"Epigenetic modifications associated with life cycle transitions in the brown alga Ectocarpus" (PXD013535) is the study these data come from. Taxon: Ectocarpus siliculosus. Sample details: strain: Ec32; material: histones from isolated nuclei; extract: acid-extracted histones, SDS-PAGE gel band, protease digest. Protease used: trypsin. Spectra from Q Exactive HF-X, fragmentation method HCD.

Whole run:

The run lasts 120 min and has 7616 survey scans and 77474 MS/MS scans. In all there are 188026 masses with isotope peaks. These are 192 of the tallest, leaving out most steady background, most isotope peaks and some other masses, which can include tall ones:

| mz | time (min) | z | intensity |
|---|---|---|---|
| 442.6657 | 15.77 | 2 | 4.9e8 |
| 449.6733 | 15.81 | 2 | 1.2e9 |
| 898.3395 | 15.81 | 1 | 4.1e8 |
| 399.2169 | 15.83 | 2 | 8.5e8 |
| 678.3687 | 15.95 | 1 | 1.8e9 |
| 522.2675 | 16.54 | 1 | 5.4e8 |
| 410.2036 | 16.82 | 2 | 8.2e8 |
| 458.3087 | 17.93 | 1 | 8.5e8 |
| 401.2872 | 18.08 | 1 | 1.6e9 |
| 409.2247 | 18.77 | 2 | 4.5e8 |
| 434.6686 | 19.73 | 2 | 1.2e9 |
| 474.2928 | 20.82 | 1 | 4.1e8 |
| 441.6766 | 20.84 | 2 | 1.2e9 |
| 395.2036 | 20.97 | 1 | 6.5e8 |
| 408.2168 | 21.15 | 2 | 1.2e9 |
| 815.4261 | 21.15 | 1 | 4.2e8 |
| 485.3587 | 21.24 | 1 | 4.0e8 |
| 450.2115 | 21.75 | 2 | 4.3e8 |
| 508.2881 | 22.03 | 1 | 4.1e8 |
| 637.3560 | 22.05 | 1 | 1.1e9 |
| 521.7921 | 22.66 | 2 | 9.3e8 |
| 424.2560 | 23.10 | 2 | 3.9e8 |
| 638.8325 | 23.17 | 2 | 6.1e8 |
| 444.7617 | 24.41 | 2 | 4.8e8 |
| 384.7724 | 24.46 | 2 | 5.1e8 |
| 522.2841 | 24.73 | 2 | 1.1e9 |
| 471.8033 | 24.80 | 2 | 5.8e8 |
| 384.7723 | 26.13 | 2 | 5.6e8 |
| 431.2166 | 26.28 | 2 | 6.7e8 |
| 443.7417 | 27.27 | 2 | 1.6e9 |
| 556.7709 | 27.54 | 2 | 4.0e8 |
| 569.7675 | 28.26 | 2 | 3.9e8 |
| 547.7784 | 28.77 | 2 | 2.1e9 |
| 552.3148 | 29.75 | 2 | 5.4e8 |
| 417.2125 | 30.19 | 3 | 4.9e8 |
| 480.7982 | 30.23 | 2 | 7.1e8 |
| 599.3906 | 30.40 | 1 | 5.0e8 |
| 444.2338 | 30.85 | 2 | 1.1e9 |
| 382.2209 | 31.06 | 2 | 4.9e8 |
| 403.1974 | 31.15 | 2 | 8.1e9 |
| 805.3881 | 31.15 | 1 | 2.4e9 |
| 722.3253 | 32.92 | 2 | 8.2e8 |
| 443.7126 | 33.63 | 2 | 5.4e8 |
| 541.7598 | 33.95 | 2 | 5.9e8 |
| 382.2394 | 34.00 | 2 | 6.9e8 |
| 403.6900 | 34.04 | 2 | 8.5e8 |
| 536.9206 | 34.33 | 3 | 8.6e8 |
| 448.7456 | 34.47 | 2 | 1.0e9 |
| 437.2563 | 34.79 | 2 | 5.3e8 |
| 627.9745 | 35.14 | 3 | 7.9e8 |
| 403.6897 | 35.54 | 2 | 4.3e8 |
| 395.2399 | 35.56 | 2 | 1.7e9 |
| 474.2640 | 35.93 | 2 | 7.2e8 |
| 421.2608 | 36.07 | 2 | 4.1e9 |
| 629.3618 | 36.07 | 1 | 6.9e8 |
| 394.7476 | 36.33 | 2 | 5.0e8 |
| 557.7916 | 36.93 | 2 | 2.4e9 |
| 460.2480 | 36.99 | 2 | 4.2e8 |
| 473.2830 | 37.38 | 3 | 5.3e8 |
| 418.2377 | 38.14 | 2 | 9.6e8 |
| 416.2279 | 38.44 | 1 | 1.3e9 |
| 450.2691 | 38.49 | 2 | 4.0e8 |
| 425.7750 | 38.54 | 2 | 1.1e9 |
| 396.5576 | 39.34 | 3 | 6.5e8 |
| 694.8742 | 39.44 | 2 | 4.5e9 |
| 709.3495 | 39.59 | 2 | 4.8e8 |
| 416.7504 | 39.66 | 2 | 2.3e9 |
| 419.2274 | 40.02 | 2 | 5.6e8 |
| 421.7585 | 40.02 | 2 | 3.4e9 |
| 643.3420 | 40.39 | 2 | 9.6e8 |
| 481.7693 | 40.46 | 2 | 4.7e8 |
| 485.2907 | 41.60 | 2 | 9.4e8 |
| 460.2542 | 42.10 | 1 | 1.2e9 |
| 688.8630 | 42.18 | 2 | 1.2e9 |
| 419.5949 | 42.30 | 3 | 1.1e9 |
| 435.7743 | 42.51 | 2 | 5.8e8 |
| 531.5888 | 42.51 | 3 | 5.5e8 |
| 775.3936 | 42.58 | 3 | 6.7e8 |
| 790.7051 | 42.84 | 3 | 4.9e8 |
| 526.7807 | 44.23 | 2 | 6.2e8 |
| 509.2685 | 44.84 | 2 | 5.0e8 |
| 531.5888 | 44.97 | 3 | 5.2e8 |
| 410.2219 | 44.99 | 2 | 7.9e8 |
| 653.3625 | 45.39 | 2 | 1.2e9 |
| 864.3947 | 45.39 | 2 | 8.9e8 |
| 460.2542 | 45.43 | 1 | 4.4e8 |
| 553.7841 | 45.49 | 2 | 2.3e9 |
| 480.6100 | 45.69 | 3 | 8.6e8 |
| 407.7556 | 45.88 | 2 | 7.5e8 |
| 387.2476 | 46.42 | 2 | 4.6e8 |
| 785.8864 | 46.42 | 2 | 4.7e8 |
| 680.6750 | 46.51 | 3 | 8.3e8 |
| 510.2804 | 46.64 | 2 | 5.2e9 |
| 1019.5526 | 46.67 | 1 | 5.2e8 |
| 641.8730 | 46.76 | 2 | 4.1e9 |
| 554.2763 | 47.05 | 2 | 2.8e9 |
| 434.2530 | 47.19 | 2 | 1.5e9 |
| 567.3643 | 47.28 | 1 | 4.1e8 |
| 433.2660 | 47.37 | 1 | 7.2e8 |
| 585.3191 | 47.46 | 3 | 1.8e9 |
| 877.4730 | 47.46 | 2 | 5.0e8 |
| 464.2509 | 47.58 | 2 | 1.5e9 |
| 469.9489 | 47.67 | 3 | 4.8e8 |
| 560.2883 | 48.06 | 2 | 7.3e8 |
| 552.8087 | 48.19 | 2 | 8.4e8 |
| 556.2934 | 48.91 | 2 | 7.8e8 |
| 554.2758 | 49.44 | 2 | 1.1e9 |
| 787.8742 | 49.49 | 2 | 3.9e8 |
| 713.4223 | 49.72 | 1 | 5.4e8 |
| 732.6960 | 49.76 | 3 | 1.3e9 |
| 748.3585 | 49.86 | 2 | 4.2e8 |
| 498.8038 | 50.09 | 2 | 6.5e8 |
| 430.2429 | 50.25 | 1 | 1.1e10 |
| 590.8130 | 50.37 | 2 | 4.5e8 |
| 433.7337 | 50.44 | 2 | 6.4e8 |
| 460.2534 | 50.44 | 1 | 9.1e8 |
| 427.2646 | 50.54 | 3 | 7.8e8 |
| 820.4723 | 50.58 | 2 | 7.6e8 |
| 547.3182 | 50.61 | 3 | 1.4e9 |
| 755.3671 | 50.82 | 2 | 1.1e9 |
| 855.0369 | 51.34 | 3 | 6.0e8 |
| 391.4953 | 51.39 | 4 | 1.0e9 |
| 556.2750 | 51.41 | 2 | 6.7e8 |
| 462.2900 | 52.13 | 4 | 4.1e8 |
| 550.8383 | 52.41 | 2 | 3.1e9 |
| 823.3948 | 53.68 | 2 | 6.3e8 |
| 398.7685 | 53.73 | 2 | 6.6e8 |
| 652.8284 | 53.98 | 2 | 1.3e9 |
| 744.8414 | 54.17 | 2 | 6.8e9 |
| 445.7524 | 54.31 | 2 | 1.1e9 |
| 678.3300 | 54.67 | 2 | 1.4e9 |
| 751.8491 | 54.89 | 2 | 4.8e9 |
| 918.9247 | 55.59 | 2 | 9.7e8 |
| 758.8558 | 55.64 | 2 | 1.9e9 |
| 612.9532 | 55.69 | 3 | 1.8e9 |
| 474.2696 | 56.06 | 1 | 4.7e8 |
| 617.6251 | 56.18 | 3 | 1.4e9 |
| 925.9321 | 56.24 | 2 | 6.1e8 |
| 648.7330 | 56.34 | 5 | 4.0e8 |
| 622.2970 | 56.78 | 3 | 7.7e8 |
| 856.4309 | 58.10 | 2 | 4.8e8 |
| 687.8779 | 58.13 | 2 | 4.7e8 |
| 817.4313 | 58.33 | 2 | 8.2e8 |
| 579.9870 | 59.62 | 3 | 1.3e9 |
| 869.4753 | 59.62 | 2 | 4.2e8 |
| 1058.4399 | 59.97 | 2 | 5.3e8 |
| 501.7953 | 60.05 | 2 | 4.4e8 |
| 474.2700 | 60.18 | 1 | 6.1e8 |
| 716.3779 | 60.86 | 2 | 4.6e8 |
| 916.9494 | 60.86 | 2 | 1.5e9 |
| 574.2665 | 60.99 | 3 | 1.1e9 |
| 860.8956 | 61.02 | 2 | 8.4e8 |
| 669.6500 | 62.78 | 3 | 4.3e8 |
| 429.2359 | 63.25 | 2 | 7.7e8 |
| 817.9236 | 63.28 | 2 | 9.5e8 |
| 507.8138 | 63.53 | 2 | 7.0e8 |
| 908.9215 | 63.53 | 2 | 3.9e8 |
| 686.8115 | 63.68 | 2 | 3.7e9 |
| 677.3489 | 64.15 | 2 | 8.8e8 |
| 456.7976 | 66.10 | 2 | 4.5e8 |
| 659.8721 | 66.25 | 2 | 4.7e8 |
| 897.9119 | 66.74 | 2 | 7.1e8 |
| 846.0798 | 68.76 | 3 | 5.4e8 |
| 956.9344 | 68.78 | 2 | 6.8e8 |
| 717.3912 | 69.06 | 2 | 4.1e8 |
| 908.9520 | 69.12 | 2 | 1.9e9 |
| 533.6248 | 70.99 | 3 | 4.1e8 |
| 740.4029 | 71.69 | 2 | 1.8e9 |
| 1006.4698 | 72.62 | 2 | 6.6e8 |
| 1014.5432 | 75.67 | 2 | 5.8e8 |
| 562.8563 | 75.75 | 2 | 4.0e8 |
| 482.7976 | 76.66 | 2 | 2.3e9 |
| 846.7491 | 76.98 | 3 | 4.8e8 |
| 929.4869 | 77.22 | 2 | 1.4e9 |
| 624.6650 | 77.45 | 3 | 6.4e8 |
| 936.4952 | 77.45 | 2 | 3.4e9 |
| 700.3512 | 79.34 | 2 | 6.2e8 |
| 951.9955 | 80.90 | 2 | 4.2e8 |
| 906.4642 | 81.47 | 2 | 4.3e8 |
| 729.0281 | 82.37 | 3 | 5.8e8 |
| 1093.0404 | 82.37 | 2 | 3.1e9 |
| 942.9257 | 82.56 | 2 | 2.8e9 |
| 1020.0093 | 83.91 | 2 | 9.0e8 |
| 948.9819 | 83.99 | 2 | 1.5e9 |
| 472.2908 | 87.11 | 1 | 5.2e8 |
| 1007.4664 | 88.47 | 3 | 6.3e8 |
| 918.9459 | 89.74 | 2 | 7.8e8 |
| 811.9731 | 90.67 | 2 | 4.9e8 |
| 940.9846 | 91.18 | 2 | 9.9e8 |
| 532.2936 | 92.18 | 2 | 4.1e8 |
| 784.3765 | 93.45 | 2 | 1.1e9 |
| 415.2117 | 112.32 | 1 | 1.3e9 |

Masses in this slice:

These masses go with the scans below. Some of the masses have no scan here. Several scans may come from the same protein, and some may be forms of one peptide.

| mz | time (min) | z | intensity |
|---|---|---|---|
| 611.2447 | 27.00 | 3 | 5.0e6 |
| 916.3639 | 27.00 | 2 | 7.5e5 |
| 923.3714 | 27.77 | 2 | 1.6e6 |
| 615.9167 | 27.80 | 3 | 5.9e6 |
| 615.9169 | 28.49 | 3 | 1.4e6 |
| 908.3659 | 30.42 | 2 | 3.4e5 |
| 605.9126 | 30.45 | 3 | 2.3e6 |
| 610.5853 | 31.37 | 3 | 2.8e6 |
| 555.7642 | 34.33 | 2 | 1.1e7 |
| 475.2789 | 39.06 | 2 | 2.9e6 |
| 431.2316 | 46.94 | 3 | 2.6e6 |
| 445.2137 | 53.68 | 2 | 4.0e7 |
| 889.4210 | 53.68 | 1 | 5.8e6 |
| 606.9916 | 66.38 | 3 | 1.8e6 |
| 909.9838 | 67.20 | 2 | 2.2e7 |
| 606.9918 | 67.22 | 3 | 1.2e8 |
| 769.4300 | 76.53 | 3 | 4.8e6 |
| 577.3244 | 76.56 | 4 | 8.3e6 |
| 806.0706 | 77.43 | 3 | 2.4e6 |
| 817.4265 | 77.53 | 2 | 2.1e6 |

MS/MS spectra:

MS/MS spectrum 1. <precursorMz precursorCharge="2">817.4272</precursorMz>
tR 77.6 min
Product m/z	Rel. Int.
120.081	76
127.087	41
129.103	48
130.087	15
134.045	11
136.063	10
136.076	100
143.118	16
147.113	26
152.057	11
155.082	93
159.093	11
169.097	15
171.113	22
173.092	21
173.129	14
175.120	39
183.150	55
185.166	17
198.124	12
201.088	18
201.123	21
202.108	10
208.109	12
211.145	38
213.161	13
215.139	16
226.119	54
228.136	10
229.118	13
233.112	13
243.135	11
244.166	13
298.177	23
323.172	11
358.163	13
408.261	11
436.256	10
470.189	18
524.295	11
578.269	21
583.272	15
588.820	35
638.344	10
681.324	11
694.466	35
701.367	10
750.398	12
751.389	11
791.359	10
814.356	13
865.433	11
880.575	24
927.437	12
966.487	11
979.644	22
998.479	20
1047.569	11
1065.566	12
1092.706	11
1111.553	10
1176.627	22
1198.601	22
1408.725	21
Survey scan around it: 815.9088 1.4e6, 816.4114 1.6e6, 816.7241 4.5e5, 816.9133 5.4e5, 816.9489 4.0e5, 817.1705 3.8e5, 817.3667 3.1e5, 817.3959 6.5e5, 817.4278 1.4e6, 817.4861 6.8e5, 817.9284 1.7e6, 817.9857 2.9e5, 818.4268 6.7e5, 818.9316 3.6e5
Peaks accounted for: 134.045 -> y1 +D; 233.112 -> y2 +V; 814.356 -> y7; 927.437 -> y8 +L; 998.479 -> y9 +A; 1111.553 -> y10 +L; 1198.601 -> y11 +S; 1408.725 -> y13 +PL; 155.082 -> b2 +GP; 226.119 -> b3 +A; 323.172 -> b4 +P; 436.256 -> b5 +L; 701.367 -> b14++; 208.109 -> b3-H2O; 127.087 -> a2; 198.124 -> a3; 408.261 -> a5; 298.177 -> int(PLS); 358.163 -> int(VEE)
Peptide: GPAPLSLALSHVEEVD
Match confidence: 0.99
Protein: plastoquinol--plastocyanin reductase (PETC, D7FL45)

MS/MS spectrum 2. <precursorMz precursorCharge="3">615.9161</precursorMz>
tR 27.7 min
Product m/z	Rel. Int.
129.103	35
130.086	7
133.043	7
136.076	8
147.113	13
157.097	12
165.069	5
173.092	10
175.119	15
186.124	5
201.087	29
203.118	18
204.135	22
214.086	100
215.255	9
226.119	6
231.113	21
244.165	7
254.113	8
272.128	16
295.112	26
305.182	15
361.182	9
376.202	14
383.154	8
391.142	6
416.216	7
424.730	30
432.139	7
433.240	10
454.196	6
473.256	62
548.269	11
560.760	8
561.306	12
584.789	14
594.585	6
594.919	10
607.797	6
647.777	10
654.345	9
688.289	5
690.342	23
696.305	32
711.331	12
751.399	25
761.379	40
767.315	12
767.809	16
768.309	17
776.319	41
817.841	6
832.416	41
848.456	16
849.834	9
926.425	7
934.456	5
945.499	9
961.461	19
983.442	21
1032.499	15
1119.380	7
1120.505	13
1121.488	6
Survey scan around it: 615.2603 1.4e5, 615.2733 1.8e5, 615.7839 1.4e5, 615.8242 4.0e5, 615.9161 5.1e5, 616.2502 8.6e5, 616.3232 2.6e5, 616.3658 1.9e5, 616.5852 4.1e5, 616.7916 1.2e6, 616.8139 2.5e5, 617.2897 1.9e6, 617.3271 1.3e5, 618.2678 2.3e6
Peaks accounted for: 147.113 -> y1 +K; 204.135 -> y2 +G; 305.182 -> y3 +T; 433.240 -> y4 +Q; 548.269 -> y5 +D; 711.331 -> y6 +Y; 926.425 -> y8 +SQ; 983.442 -> y9 +G; 1120.505 -> y10 +H; 560.760 -> y10++; 647.777 -> y11++ +C[Propionamide]; 696.305 -> y12++ +P; 776.319 -> y13++ +C[Carbamidomethyl]; 849.834 -> y14++ +M[Oxidation]; 295.112 -> b2 +FM[Oxidation]; 129.103 -> y1-H2O; 130.086 -> y1-NH3; 186.124 -> y2-H2O; 416.216 -> y4-NH3; 767.315 -> y13-H2O++; 767.809 -> y13-NH3++; 817.841 -> y14-CH4SO++; 231.113 -> b2-CH4SO; 391.142 -> b3-CH4SO; 594.585 -> parent-CH4SO+++; 432.139 -> int(C[Carbamidomethyl]PC[Propionamide]); 133.043 -> imm. C(cam); 136.076 -> imm. Y; 594.919 -> parent-CH4SO+++ isotope; 768.309 -> y13-NH3++ isotope
Peptide: FM[Oxidation]C[Carbamidomethyl]PC[Propionamide]HGSQYDQTGK
Match confidence: 0.90
Protein: plastoquinol--plastocyanin reductase (PETC, D7FL45)

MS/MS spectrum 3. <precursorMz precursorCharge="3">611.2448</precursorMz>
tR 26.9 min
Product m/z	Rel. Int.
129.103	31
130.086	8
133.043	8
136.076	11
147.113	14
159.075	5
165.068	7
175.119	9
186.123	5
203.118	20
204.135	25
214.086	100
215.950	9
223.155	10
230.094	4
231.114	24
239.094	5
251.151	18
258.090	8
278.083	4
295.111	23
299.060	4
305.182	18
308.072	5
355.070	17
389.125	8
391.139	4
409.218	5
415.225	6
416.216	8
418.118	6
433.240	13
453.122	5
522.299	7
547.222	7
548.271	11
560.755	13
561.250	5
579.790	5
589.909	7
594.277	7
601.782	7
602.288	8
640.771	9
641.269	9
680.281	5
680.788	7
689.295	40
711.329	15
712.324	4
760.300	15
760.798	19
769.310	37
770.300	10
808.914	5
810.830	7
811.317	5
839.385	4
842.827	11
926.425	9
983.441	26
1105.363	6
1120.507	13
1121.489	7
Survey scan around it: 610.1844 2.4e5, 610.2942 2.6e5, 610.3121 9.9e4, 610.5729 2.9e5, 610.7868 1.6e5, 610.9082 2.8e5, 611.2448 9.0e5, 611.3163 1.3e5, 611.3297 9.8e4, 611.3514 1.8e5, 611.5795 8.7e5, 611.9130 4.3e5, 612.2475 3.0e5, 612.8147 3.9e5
Against scan 2, the neutral mass is about 14.01 Da lighter. The peaks in common include that scan's y3, y4, y5, y6, y8, y9, y10 and y10++. Shifted by that mass, divided by the ion's charge: that scan's y11++ to 640.771, y12++ to 689.295, y13++ to 769.310, y14++ to 842.827.
Peaks accounted for: 147.113 -> y1 +K; 204.135 -> y2 +G; 305.182 -> y3 +T; 433.240 -> y4 +Q; 548.271 -> y5 +D; 711.329 -> y6 +Y; 839.385 -> y7 +Q; 926.425 -> y8 +S; 983.441 -> y9 +G; 1120.507 -> y10 +H; 560.755 -> y10++; 640.771 -> y11++ +C[Carbamidomethyl]; 689.295 -> y12++ +P; 769.310 -> y13++ +C[Carbamidomethyl]; 842.827 -> y14++ +M[Oxidation]; 295.111 -> b2 +FM[Oxidation]; 129.103 -> y1-H2O; 130.086 -> y1-NH3; 186.123 -> y2-H2O; 415.225 -> y4-H2O; 416.216 -> y4-NH3; 680.788 -> y12-NH3++; 760.300 -> y13-H2O++; 760.798 -> y13-NH3++; 810.830 -> y14-CH4SO++; 231.114 -> b2-CH4SO; 589.909 -> parent-CH4SO+++; 159.075 -> int(TG); 230.094 -> int(C[Carbamidomethyl]P-CO); 258.090 -> int(C[Carbamidomethyl]P); 308.072 -> int(M[Oxidation]C[Carbamidomethyl]); 418.118 -> int(C[Carbamidomethyl]PC[Carbamidomethyl]); 133.043 -> imm. C(cam); 136.076 -> imm. Y; 641.269 -> y11++ isotope
Peptide: FM[Oxidation]C[Carbamidomethyl]PC[Carbamidomethyl]HGSQYDQTGK
Match confidence: 0.99
Protein: plastoquinol--plastocyanin reductase (PETC, D7FL45)

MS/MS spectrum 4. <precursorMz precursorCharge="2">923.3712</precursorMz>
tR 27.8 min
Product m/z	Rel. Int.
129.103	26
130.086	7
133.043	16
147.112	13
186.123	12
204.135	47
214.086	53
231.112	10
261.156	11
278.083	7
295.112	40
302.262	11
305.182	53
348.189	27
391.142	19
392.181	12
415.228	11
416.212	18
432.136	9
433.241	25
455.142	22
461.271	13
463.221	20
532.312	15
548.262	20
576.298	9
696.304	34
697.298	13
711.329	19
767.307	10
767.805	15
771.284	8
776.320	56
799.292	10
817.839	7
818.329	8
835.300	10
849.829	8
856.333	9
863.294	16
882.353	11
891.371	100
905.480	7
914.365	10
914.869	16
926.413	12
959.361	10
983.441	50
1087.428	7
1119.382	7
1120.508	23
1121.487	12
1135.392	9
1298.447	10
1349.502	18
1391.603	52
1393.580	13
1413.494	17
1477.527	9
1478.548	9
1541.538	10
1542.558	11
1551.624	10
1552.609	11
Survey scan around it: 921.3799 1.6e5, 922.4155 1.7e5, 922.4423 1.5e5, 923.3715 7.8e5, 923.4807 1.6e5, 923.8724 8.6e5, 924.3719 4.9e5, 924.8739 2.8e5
Same neutral mass as scan 2, at another charge and at about the same time. Recurring here: that scan's y5, y6, y8, y9, y10, y12++, y13++ and y14++.
Peaks accounted for: 147.112 -> y1 +K; 204.135 -> y2 +G; 305.182 -> y3 +T; 433.241 -> y4 +Q; 548.262 -> y5 +D; 711.329 -> y6 +Y; 926.413 -> y8 +SQ; 983.441 -> y9 +G; 1120.508 -> y10 +H; 1391.603 -> y12 +PC[Propionamide]; 696.304 -> y12++; 1551.624 -> y13 +C[Carbamidomethyl]; 776.320 -> y13++; 849.829 -> y14++ +M[Oxidation]; 295.112 -> b2 +FM[Oxidation]; 455.142 -> b3 +C[Carbamidomethyl]; 863.294 -> b6 +PC[Propionamide]H; 1135.392 -> b9 +GSQ; 1413.494 -> b11 +YD; 1541.538 -> b12 +Q; 771.284 -> b12++; 129.103 -> y1-H2O; 130.086 -> y1-NH3; 186.123 -> y2-H2O; 415.228 -> y4-H2O; 416.212 -> y4-NH3; 767.307 -> y13-H2O++; 767.805 -> y13-NH3++; 817.839 -> y14-CH4SO++; 231.112 -> b2-CH4SO; 391.142 -> b3-CH4SO; 1349.502 -> b11-CH4SO; 835.300 -> a6; 891.371 -> parent-CH4SO++; 914.365 -> parent-H2O++; 914.869 -> parent-NH3++; 432.136 -> int(C[Carbamidomethyl]PC[Propionamide]); 133.043 -> imm. C(cam)
Peptide: FM[Oxidation]C[Carbamidomethyl]PC[Propionamide]HGSQYDQTGK
Match confidence: 0.75
Protein: plastoquinol--plastocyanin reductase (PETC, D7FL45), if the peptide is right

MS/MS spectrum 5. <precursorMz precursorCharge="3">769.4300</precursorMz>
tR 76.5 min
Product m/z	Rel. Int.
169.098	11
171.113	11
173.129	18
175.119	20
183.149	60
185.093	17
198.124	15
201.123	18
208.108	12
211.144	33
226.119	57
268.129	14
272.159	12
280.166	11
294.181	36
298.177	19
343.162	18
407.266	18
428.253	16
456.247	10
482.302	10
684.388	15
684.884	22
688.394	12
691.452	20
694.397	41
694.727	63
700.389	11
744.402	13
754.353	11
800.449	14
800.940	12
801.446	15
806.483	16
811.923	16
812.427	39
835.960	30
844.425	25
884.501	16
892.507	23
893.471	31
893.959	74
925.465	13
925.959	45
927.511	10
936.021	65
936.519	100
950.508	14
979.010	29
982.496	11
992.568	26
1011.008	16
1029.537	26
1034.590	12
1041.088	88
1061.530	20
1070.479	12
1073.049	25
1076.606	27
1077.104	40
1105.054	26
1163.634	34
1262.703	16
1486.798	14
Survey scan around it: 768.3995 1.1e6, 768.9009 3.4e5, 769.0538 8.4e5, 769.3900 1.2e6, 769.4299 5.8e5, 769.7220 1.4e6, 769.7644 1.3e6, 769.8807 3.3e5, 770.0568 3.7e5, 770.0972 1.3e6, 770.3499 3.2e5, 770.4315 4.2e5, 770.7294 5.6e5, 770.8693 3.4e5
Compared with scan 1, the neutral mass is about 672.43 Da heavier. The peaks in common include scan 1's b3. Shifted by that mass: scan 1's y1 to 806.483 (y7 here), y7 to 1486.798 (y13 here).
Peaks accounted for: 294.181 -> y2 +FK; 407.266 -> y3 +I; 691.452 -> y6 +GKV; 806.483 -> y7 +D; 1034.590 -> y9 +EV; 1163.634 -> y10 +E; 1262.703 -> y11 +V; 700.389 -> y12++ +H; 1486.798 -> y13 +S; 800.449 -> y14++ +L; 835.960 -> y15++ +A; 892.507 -> y16++ +L; 936.021 -> y17++ +S; 992.568 -> y18++ +L; 1041.088 -> y19++ +P; 694.397 -> y19+++; 1076.606 -> y20++ +A; 226.119 -> b3 +GPA; 950.508 -> b19++; 927.511 -> y17-NH3++; 208.108 -> b3-H2O; 198.124 -> a3; 272.159 -> int(SLA); 280.166 -> int(PLS-H2O); 298.177 -> int(PLS); 694.727 -> y19+++ isotope; 936.519 -> y17++ isotope; 1077.104 -> y20++ isotope
Peptide: GPAPLSLALSHVEEVDGKVIFK
Match confidence: 0.99
Protein: plastoquinol--plastocyanin reductase (PETC, D7FL45)

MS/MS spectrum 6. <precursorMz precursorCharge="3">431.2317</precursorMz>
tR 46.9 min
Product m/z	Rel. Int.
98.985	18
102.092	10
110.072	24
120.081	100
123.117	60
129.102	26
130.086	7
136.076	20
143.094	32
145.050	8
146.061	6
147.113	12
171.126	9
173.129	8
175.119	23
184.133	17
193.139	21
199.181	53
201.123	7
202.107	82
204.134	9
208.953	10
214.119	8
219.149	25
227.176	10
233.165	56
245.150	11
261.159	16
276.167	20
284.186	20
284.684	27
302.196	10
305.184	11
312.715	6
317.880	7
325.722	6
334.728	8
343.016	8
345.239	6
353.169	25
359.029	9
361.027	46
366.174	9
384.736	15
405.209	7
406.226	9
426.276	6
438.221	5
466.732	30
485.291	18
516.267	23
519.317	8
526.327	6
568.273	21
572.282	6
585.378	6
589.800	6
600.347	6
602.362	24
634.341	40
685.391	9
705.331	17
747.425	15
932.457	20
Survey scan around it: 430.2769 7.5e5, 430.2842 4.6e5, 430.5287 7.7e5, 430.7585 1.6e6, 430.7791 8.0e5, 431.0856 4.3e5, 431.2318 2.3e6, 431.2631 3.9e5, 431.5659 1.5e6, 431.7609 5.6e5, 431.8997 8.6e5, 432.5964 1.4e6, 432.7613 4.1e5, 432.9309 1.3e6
Peaks accounted for: 175.119 -> y1 +R; 276.167 -> y2 +T; 405.209 -> y3 +E; 568.273 -> y4 +Y; 705.331 -> y5 +H; 353.169 -> y5++; 438.221 -> y7++ +GL; 932.457 -> y8 +G; 466.732 -> y8++; 516.267 -> y9++ +V; 589.800 -> y10++ +F; 261.159 -> b2 +IF; 233.165 -> a2; 214.119 -> int(VGG); 110.072 -> imm. H; 120.081 -> imm. F; 136.076 -> imm. Y
Peptide: IFVGGLHYETR
Match confidence: 0.99
Protein: RRM domain-containing protein (Esi_0058_0029, D7G4R7)

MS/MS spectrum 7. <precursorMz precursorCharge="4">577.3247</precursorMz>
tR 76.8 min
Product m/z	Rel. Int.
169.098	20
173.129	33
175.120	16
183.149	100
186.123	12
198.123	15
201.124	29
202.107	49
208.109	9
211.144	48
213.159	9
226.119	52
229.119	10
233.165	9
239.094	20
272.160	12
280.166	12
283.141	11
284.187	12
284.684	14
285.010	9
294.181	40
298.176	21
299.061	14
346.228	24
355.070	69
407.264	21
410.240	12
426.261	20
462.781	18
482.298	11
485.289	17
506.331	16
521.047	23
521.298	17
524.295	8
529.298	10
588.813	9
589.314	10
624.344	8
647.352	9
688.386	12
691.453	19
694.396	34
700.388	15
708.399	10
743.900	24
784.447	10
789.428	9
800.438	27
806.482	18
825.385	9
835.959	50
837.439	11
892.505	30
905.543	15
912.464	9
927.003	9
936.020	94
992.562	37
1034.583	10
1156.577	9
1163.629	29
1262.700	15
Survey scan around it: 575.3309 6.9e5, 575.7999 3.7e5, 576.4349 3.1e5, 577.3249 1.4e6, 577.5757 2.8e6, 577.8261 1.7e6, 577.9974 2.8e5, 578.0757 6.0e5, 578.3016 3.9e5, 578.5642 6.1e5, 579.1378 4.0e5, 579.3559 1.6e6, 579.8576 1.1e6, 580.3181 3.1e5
The same neutral mass as scan 5, in a different charge state and at about the same time. The peaks in common include scan 5's y11, y12++, y14++, y15++, y16++, y17++, y18++ and y19+++.
Peaks accounted for: 294.181 -> y2 +FK; 407.264 -> y3 +I; 506.331 -> y4 +V; 691.453 -> y6 +GK; 346.228 -> y6++; 806.482 -> y7 +D; 905.543 -> y8 +V; 1034.583 -> y9 +E; 1163.629 -> y10 +E; 1262.700 -> y11 +V; 700.388 -> y12++ +H; 743.900 -> y13++ +S; 800.438 -> y14++ +L; 835.959 -> y15++ +A; 892.505 -> y16++ +L; 936.020 -> y17++ +S; 624.344 -> y17+++; 992.562 -> y18++ +L; 694.396 -> y19+++ +P; 521.047 -> y19++++; 226.119 -> b3 +GPA; 927.003 -> y17-H2O++; 208.109 -> b3-H2O; 198.123 -> a3; 169.098 -> int(PA); 173.129 -> int(LS-CO); 183.149 -> int(PL-CO); 186.123 -> int(GK); 201.124 -> int(LS); 211.144 -> int(PL); 213.159 -> int(VI); 229.119 -> int(VE); 272.160 -> int(SLA); 280.166 -> int(PLS-H2O); 298.176 -> int(PLS); 482.298 -> int(PLSLA); 521.298 -> y19++++ isotope
Peptide: GPAPLSLALSHVEEVDGKVIFK
Match confidence: 0.99
Protein: plastoquinol--plastocyanin reductase (PETC, D7FL45)

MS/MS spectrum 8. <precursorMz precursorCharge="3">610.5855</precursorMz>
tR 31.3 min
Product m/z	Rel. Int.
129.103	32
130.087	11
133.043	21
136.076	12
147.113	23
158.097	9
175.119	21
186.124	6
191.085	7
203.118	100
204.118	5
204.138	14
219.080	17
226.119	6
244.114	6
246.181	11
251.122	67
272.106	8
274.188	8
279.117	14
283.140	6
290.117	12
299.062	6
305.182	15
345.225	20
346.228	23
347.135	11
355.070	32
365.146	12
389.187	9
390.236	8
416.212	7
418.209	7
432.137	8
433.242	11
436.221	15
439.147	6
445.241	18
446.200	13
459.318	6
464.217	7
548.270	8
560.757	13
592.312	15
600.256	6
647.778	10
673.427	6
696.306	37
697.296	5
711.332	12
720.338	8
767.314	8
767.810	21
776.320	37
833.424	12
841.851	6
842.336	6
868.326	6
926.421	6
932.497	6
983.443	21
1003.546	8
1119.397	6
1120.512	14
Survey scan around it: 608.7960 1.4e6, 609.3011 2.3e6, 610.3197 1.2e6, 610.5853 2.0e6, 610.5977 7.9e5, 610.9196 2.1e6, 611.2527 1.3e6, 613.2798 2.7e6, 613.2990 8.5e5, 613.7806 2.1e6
Against scan 2, this peptide measures about 15.99 Da lighter. Recurring here: that scan's y6, y8, y9, y10, y10++, y11++, y12++ and y13++. Shifted by that mass, divided by the ion's charge: scan 2's b2 to 279.117, y14++ to 841.851.
Peaks accounted for: 147.113 -> y1 +K; 204.138 -> y2 +G; 305.182 -> y3 +T; 433.242 -> y4 +Q; 548.270 -> y5 +D; 711.332 -> y6 +Y; 926.421 -> y8 +SQ; 983.443 -> y9 +G; 1120.512 -> y10 +H; 560.757 -> y10++; 647.778 -> y11++ +C[Propionamide]; 696.306 -> y12++ +P; 776.320 -> y13++ +C[Carbamidomethyl]; 841.851 -> y14++ +M; 279.117 -> b2 +FM; 439.147 -> b3 +C[Carbamidomethyl]; 842.336 -> b14++; 129.103 -> y1-H2O; 130.087 -> y1-NH3; 186.124 -> y2-H2O; 416.212 -> y4-NH3; 767.314 -> y13-H2O++; 767.810 -> y13-NH3++; 251.122 -> a2; 244.114 -> int(PC[Propionamide]-CO); 272.106 -> int(PC[Propionamide]); 432.137 -> int(C[Carbamidomethyl]PC[Propionamide]); 133.043 -> imm. C(cam); 136.076 -> imm. Y
Peptide: FMC[Carbamidomethyl]PC[Propionamide]HGSQYDQTGK
Match confidence: 0.90
Protein: plastoquinol--plastocyanin reductase (PETC, D7FL45)

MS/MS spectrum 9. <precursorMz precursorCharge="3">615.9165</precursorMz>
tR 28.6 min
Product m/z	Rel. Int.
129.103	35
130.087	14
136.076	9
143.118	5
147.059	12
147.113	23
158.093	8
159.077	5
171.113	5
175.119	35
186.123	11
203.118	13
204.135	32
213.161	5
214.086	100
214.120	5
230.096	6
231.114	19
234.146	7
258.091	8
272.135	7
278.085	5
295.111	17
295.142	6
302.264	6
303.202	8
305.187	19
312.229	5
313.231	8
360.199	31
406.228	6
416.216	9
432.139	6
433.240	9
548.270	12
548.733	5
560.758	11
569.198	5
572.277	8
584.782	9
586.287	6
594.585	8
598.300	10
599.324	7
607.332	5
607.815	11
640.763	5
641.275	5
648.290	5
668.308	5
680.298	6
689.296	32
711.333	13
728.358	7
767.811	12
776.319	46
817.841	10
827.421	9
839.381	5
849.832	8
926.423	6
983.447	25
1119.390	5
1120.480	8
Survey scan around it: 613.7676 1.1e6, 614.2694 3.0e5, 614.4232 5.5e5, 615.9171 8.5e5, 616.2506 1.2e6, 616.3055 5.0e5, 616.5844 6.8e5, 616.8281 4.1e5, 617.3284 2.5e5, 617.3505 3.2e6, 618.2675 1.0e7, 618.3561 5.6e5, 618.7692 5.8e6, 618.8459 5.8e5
Same precursor as scan 2. A modification may sit on another residue here, which would move the fragments between the two sites. Recurring here: scan 2's y4, y5, y6, y8, y9, y10++, y13++ and y14++.
Peaks accounted for: 147.113 -> y1 +K; 204.135 -> y2 +G; 305.187 -> y3 +T; 433.240 -> y4 +Q; 548.270 -> y5 +D; 711.333 -> y6 +Y; 839.381 -> y7 +Q; 926.423 -> y8 +S; 983.447 -> y9 +G; 1120.480 -> y10 +H; 560.758 -> y10++; 640.763 -> y11++ +C[Carbamidomethyl]; 689.296 -> y12++ +P; 776.319 -> y13++ +C[Propionamide]; 849.832 -> y14++ +M[Oxidation]; 295.111 -> b2 +FM[Oxidation]; 129.103 -> y1-H2O; 130.087 -> y1-NH3; 186.123 -> y2-H2O; 416.216 -> y4-NH3; 680.298 -> y12-H2O++; 767.811 -> y13-NH3++; 817.841 -> y14-CH4SO++; 231.114 -> b2-CH4SO; 594.585 -> parent-CH4SO+++; 432.139 -> int(C[Propionamide]PC[Carbamidomethyl]); 569.198 -> int(C[Propionamide]PC[Carbamidomethyl]H); 136.076 -> imm. Y
Peptide: FM[Oxidation]C[Propionamide]PC[Carbamidomethyl]HGSQYDQTGK
Match confidence: 0.90
Protein: plastoquinol--plastocyanin reductase (PETC, D7FL45)

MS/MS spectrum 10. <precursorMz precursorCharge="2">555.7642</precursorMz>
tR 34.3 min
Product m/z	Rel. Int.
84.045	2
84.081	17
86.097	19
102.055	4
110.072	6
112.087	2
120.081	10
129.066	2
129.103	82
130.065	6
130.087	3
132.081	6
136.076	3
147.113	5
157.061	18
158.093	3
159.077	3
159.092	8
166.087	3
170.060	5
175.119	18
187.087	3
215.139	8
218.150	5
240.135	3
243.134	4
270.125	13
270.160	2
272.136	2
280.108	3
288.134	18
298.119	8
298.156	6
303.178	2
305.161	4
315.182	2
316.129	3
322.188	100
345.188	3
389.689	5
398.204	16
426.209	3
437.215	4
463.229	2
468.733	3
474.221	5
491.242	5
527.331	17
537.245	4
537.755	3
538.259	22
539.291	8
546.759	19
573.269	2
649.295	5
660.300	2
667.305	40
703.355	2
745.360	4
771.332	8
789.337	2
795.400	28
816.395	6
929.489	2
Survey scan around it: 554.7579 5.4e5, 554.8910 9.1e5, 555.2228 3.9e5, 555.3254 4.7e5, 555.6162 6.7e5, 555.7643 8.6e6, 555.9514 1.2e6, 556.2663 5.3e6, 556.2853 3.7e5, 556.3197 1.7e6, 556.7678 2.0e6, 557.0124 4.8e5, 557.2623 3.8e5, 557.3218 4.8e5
Peaks accounted for: 175.119 -> y1 +R; 322.188 -> y2 +F; 437.215 -> y3 +D; 538.259 -> y4 +T; 667.305 -> y5 +E; 795.400 -> y6 +K; 398.204 -> y6++; 491.242 -> y7++ +W; 316.129 -> b2 +EW; 573.269 -> b4 +KE; 789.337 -> b6 +TD; 158.093 -> y1-NH3; 305.161 -> y2-NH3; 649.295 -> y5-H2O; 389.689 -> y6-NH3++; 298.119 -> b2-H2O; 426.209 -> b3-H2O; 771.332 -> b6-H2O; 102.055 -> a1; 288.134 -> a2; 546.759 -> parent-H2O++; 315.182 -> int(WK); 474.221 -> int(KETD); 84.045 -> imm. E-H2O; 84.081 -> imm. K-NH3; 112.087 -> imm. R-NH3; 120.081 -> imm. F; 159.092 -> imm. W
Peptide: EWKETDFR
Match confidence: 0.99
Protein: plastoquinol--plastocyanin reductase (PETC, D7FL45)

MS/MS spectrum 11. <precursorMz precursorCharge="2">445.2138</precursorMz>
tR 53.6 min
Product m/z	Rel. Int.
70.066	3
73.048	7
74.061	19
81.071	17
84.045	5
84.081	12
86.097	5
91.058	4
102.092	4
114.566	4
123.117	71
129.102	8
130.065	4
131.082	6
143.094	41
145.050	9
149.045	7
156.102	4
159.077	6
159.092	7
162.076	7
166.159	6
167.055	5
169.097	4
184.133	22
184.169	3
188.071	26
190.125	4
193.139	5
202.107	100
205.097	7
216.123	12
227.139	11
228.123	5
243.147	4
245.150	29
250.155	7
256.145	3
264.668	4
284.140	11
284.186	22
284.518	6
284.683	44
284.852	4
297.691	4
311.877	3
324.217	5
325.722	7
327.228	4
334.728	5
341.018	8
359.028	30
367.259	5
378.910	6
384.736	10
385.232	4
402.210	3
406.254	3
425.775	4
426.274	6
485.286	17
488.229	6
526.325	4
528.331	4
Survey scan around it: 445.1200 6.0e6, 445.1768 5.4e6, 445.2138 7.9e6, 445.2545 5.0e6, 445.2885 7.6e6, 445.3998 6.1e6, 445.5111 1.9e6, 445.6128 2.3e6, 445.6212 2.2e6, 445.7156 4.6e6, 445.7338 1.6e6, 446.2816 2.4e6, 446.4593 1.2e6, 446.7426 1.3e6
Peaks accounted for: 205.097 -> y1 +W; 488.229 -> y3 +PW; 159.077 -> b2 +TG; 74.061 -> a1; 131.082 -> a2; 70.066 -> imm. P; 84.081 -> imm. K-NH3; 159.092 -> imm. W
Peptide: TGDKPWW
Match confidence: 0.90
Protein: plastoquinol--plastocyanin reductase (PETC, D7FL45)

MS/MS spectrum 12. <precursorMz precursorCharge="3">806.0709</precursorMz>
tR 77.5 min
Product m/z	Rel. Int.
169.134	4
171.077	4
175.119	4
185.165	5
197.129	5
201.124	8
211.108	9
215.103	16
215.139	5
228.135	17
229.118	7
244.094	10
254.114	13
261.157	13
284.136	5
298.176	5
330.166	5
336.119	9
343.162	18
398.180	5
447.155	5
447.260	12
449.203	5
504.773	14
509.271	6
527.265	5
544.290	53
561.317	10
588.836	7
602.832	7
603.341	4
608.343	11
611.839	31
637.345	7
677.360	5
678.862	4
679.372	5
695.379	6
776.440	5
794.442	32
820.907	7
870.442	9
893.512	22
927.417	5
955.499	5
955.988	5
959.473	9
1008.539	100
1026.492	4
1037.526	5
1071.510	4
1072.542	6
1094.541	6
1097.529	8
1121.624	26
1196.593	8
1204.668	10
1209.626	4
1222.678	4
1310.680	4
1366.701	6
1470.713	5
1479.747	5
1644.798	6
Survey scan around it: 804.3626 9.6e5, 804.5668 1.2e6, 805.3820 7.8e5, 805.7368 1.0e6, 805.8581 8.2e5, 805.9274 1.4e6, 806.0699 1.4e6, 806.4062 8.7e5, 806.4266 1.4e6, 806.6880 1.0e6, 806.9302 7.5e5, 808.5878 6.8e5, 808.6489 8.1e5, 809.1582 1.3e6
Peaks accounted for: 261.157 -> y2 +NK; 544.290 -> y4 +PW; 959.473 -> y8; 1209.626 -> y10 +HL; 1310.680 -> y11 +T; 1470.713 -> y12 +C[Carbamidomethyl]; 820.907 -> y14++ +AV; 870.442 -> y15++ +V; 955.499 -> y17++ +GI; 1094.541 -> y19++ +DY; 228.135 -> b2 +VQ; 343.162 -> b3 +D; 527.265 -> y4-NH3; 211.108 -> b2-NH3; 336.119 -> int(DYG); 398.180 -> int(PWN); 449.203 -> int(DYGI)
Peptide: VQDYGIVAVC[Carbamidomethyl]THLGC[Carbamidomethyl]VVPWNK isolated at M+1
Match confidence: 0.99
Protein: plastoquinol--plastocyanin reductase (PETC, D7FL45)

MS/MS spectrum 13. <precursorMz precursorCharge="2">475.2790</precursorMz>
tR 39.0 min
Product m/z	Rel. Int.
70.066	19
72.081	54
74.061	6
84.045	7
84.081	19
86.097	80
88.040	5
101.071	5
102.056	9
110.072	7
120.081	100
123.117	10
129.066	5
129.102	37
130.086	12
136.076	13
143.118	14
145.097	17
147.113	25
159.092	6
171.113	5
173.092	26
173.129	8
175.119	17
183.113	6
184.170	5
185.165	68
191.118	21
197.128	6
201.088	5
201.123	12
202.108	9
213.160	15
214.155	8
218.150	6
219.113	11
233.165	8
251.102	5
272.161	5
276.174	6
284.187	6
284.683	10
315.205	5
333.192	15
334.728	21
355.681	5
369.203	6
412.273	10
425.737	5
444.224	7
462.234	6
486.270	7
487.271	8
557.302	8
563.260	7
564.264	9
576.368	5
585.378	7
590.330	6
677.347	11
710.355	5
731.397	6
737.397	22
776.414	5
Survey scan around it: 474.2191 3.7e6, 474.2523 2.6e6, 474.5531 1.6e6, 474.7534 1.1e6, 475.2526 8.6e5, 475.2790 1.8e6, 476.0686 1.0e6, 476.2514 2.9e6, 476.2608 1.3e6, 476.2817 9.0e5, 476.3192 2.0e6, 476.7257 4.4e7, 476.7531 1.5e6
Peaks accounted for: 147.113 -> y1 +K; 333.192 -> y2 +W; 462.234 -> y3 +E; 590.330 -> y4 +K; 737.397 -> y5 +F; 369.203 -> y5++; 213.160 -> b2 +VI; 129.102 -> y1-H2O; 130.086 -> y1-NH3; 444.224 -> y3-H2O; 185.165 -> a2; 72.081 -> imm. V; 84.045 -> imm. E-H2O; 84.081 -> imm. K-NH3; 86.097 -> imm. L/I; 102.056 -> imm. E; 120.081 -> imm. F; 159.092 -> imm. W
Peptide: VIFKEWK
Match confidence: 0.99
Protein: plastoquinol--plastocyanin reductase (PETC, D7FL45)

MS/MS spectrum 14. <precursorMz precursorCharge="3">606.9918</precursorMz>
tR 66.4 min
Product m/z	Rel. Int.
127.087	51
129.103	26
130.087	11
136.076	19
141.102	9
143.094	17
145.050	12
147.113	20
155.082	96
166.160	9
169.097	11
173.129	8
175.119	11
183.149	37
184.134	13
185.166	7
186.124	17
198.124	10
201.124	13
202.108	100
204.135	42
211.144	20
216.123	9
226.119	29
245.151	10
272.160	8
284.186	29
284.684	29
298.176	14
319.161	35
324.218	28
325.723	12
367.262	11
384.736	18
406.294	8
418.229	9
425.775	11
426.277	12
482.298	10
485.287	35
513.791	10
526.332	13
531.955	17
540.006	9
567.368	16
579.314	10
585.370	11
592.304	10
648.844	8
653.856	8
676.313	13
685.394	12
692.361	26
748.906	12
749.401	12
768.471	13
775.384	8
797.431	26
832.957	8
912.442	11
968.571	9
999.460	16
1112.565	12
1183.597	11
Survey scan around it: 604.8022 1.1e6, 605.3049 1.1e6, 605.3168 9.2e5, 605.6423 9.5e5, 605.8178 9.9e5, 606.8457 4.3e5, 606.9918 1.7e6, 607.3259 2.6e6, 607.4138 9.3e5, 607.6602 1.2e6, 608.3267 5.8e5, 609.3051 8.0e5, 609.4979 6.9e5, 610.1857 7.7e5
Against scan 1, this peptide measures about 185.11 Da heavier. Recurring here: scan 1's b2 and b3. Shifted by that mass: scan 1's y1 to 319.161 (y3 here), y2 to 418.229 (y4 here), y8 to 1112.565 (y10 here), y9 to 1183.597 (y11 here).
Peaks accounted for: 147.113 -> y1 +K; 204.135 -> y2 +G; 319.161 -> y3 +D; 418.229 -> y4 +V; 676.313 -> y6 +EE; 775.384 -> y7 +V; 912.442 -> y8 +H; 1112.565 -> y10 +LS; 1183.597 -> y11 +A; 592.304 -> y11++; 648.844 -> y12++ +L; 692.361 -> y13++ +S; 748.906 -> y14++ +L; 797.431 -> y15++ +P; 531.955 -> y15+++; 155.082 -> b2 +GP; 226.119 -> b3 +A; 129.103 -> y1-H2O; 130.087 -> y1-NH3; 186.124 -> y2-H2O; 513.791 -> b11-H2O++; 127.087 -> a2; 198.124 -> a3; 141.102 -> int(PA-CO); 169.097 -> int(PA); 173.129 -> int(LS-CO); 183.149 -> int(PL-CO); 201.124 -> int(LS); 211.144 -> int(PL); 272.160 -> int(SLA); 298.176 -> int(PLS); 482.298 -> int(PLSLA); 749.401 -> y14++ isotope
Peptide: GPAPLSLALSHVEEVDGK
Match confidence: 0.99
Protein: plastoquinol--plastocyanin reductase (PETC, D7FL45)

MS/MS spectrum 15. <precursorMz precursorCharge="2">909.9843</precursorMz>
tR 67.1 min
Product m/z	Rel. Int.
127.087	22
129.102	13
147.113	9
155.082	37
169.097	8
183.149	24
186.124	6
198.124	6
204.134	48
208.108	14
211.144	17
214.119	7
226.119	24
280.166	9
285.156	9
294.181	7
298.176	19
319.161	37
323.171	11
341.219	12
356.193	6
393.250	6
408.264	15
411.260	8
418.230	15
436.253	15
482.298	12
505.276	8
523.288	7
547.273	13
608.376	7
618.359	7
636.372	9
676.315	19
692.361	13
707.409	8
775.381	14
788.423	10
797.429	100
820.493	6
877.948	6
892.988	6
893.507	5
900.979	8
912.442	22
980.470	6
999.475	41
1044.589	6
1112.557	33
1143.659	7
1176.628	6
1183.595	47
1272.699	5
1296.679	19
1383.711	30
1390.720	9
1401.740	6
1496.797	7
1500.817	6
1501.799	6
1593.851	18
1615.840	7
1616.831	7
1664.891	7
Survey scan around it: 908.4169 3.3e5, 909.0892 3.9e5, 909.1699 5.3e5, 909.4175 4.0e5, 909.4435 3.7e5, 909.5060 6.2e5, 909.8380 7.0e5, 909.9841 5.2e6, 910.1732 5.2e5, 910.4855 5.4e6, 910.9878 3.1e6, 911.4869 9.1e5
The same neutral mass as scan 14, in a different charge state. Recurring here: that scan's y4, y6, y7, y8, y10, y11, y13++ and y15++.
Peaks accounted for: 147.113 -> y1 +K; 204.134 -> y2 +G; 319.161 -> y3 +D; 418.230 -> y4 +V; 547.273 -> y5 +E; 676.315 -> y6 +E; 775.381 -> y7 +V; 912.442 -> y8 +H; 999.475 -> y9 +S; 1112.557 -> y10 +L; 1183.595 -> y11 +A; 1296.679 -> y12 +L; 1383.711 -> y13 +S; 692.361 -> y13++; 1496.797 -> y14 +L; 1593.851 -> y15 +P; 797.429 -> y15++; 1664.891 -> y16 +A; 155.082 -> b2 +GP; 226.119 -> b3 +A; 323.171 -> b4 +P; 436.253 -> b5 +L; 523.288 -> b6 +S; 636.372 -> b7 +L; 707.409 -> b8 +A; 820.493 -> b9 +L; 1044.589 -> b11 +SH; 1143.659 -> b12 +V; 1272.699 -> b13 +E; 1401.740 -> b14 +E; 1500.817 -> b15 +V; 1615.840 -> b16 +D; 129.102 -> y1-H2O; 186.124 -> y2-H2O; 788.423 -> y15-H2O++; 208.108 -> b3-H2O; 505.276 -> b6-H2O; 618.359 -> b7-H2O; 127.087 -> a2; 198.124 -> a3; 608.376 -> a7; 900.979 -> parent-H2O++; 169.097 -> int(PA); 183.149 -> int(PL-CO); 211.144 -> int(PL); 280.166 -> int(PLS-H2O); 298.176 -> int(PLS); 411.260 -> int(PLSL); 482.298 -> int(PLSLA); 1616.831 -> b16 isotope
Peptide: GPAPLSLALSHVEEVDGK
Match confidence: 0.99
Protein: plastoquinol--plastocyanin reductase (PETC, D7FL45)

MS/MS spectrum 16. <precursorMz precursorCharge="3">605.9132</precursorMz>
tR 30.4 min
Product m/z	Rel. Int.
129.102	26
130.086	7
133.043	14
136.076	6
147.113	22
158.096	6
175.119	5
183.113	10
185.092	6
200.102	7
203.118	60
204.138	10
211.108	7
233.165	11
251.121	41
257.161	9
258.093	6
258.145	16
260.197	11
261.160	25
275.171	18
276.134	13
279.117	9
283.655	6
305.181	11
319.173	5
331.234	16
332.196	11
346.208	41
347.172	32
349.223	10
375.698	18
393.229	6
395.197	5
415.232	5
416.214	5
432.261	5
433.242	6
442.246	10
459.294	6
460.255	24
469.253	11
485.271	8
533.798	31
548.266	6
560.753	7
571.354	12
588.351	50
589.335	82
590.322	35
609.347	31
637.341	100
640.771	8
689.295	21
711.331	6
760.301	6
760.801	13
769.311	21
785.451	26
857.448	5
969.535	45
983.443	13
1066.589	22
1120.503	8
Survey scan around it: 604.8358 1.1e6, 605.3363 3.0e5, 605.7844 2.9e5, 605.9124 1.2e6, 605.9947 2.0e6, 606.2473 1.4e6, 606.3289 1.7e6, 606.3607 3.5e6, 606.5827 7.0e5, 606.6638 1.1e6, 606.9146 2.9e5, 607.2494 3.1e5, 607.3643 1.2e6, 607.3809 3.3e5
Compared with scan 8, the neutral mass is about 14.02 Da lighter. Shared peaks include that scan's y2, y3, y4, y5, y6, y9, y10 and y10++. Moved by the same mass, divided by the ion's charge: scan 8's y11++ to 640.771, y12++ to 689.295, y13++ to 769.311.
Peaks accounted for: 147.113 -> y1 +K; 204.138 -> y2 +G; 305.181 -> y3 +T; 433.242 -> y4 +Q; 548.266 -> y5 +D; 711.331 -> y6 +Y; 983.443 -> y9 +GSQ; 1120.503 -> y10 +H; 560.753 -> y10++; 640.771 -> y11++ +C[Carbamidomethyl]; 689.295 -> y12++ +P; 769.311 -> y13++ +C[Carbamidomethyl]; 279.117 -> b2 +FM; 129.102 -> y1-H2O; 130.086 -> y1-NH3; 415.232 -> y4-H2O; 416.214 -> y4-NH3; 760.301 -> y13-H2O++; 760.801 -> y13-NH3++; 251.121 -> a2; 133.043 -> imm. C(cam); 136.076 -> imm. Y
Peptide: FMC[Carbamidomethyl]PC[Carbamidomethyl]HGSQYDQTGK
Match confidence: 0.99
Protein: plastoquinol--plastocyanin reductase (PETC, D7FL45)

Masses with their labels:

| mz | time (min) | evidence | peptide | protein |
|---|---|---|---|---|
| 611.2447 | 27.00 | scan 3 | FM[Oxidation]C[Carbamidomethyl]PC[Carbamidomethyl]HGSQYDQTGK | PETC |
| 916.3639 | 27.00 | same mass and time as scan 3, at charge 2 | FM[Oxidation]C[Carbamidomethyl]PC[Carbamidomethyl]HGSQYDQTGK | PETC |
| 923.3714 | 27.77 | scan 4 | FM[Oxidation]C[Carbamidomethyl]PC[Propionamide]HGSQYDQTGK (uncertain) | PETC, if the peptide is right |
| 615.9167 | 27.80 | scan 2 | FM[Oxidation]C[Carbamidomethyl]PC[Propionamide]HGSQYDQTGK | PETC |
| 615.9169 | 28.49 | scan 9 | FM[Oxidation]C[Propionamide]PC[Carbamidomethyl]HGSQYDQTGK | PETC |
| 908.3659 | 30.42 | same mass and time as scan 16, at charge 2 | FMC[Carbamidomethyl]PC[Carbamidomethyl]HGSQYDQTGK | PETC |
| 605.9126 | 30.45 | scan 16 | FMC[Carbamidomethyl]PC[Carbamidomethyl]HGSQYDQTGK | PETC |
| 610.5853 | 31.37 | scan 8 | FMC[Carbamidomethyl]PC[Propionamide]HGSQYDQTGK | PETC |
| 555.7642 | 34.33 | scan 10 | EWKETDFR | PETC |
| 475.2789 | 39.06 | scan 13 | VIFKEWK | PETC |
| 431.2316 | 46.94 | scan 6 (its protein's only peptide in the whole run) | IFVGGLHYETR | RRM domain-containing protein (D7G4R7) (rests on one peptide) |
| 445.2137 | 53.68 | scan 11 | TGDKPWW | PETC |
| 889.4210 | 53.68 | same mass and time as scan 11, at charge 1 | TGDKPWW | PETC |
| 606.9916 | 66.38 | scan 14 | GPAPLSLALSHVEEVDGK | PETC |
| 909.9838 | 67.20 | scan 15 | GPAPLSLALSHVEEVDGK | PETC |
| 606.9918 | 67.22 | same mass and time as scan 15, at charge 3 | GPAPLSLALSHVEEVDGK | PETC |
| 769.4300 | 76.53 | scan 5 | GPAPLSLALSHVEEVDGKVIFK | PETC |
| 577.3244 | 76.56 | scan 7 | GPAPLSLALSHVEEVDGKVIFK | PETC |
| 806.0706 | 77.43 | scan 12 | VQDYGIVAVC[Carbamidomethyl]THLGC[Carbamidomethyl]VVPWNK isolated at M+1 | PETC |
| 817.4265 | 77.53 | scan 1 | GPAPLSLALSHVEEVD | PETC |

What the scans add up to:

- Scans 1, 2, 3, 5, 7, 8, 9, 10, 11, 12, 13, 14, 15 and 16: 8 peptides of plastoquinol--plastocyanin reductase (PETC, D7FL45). These scans cover residues 145-165, 170-184 and 188-224 of its 224 residues. Scan 4 may belong here too.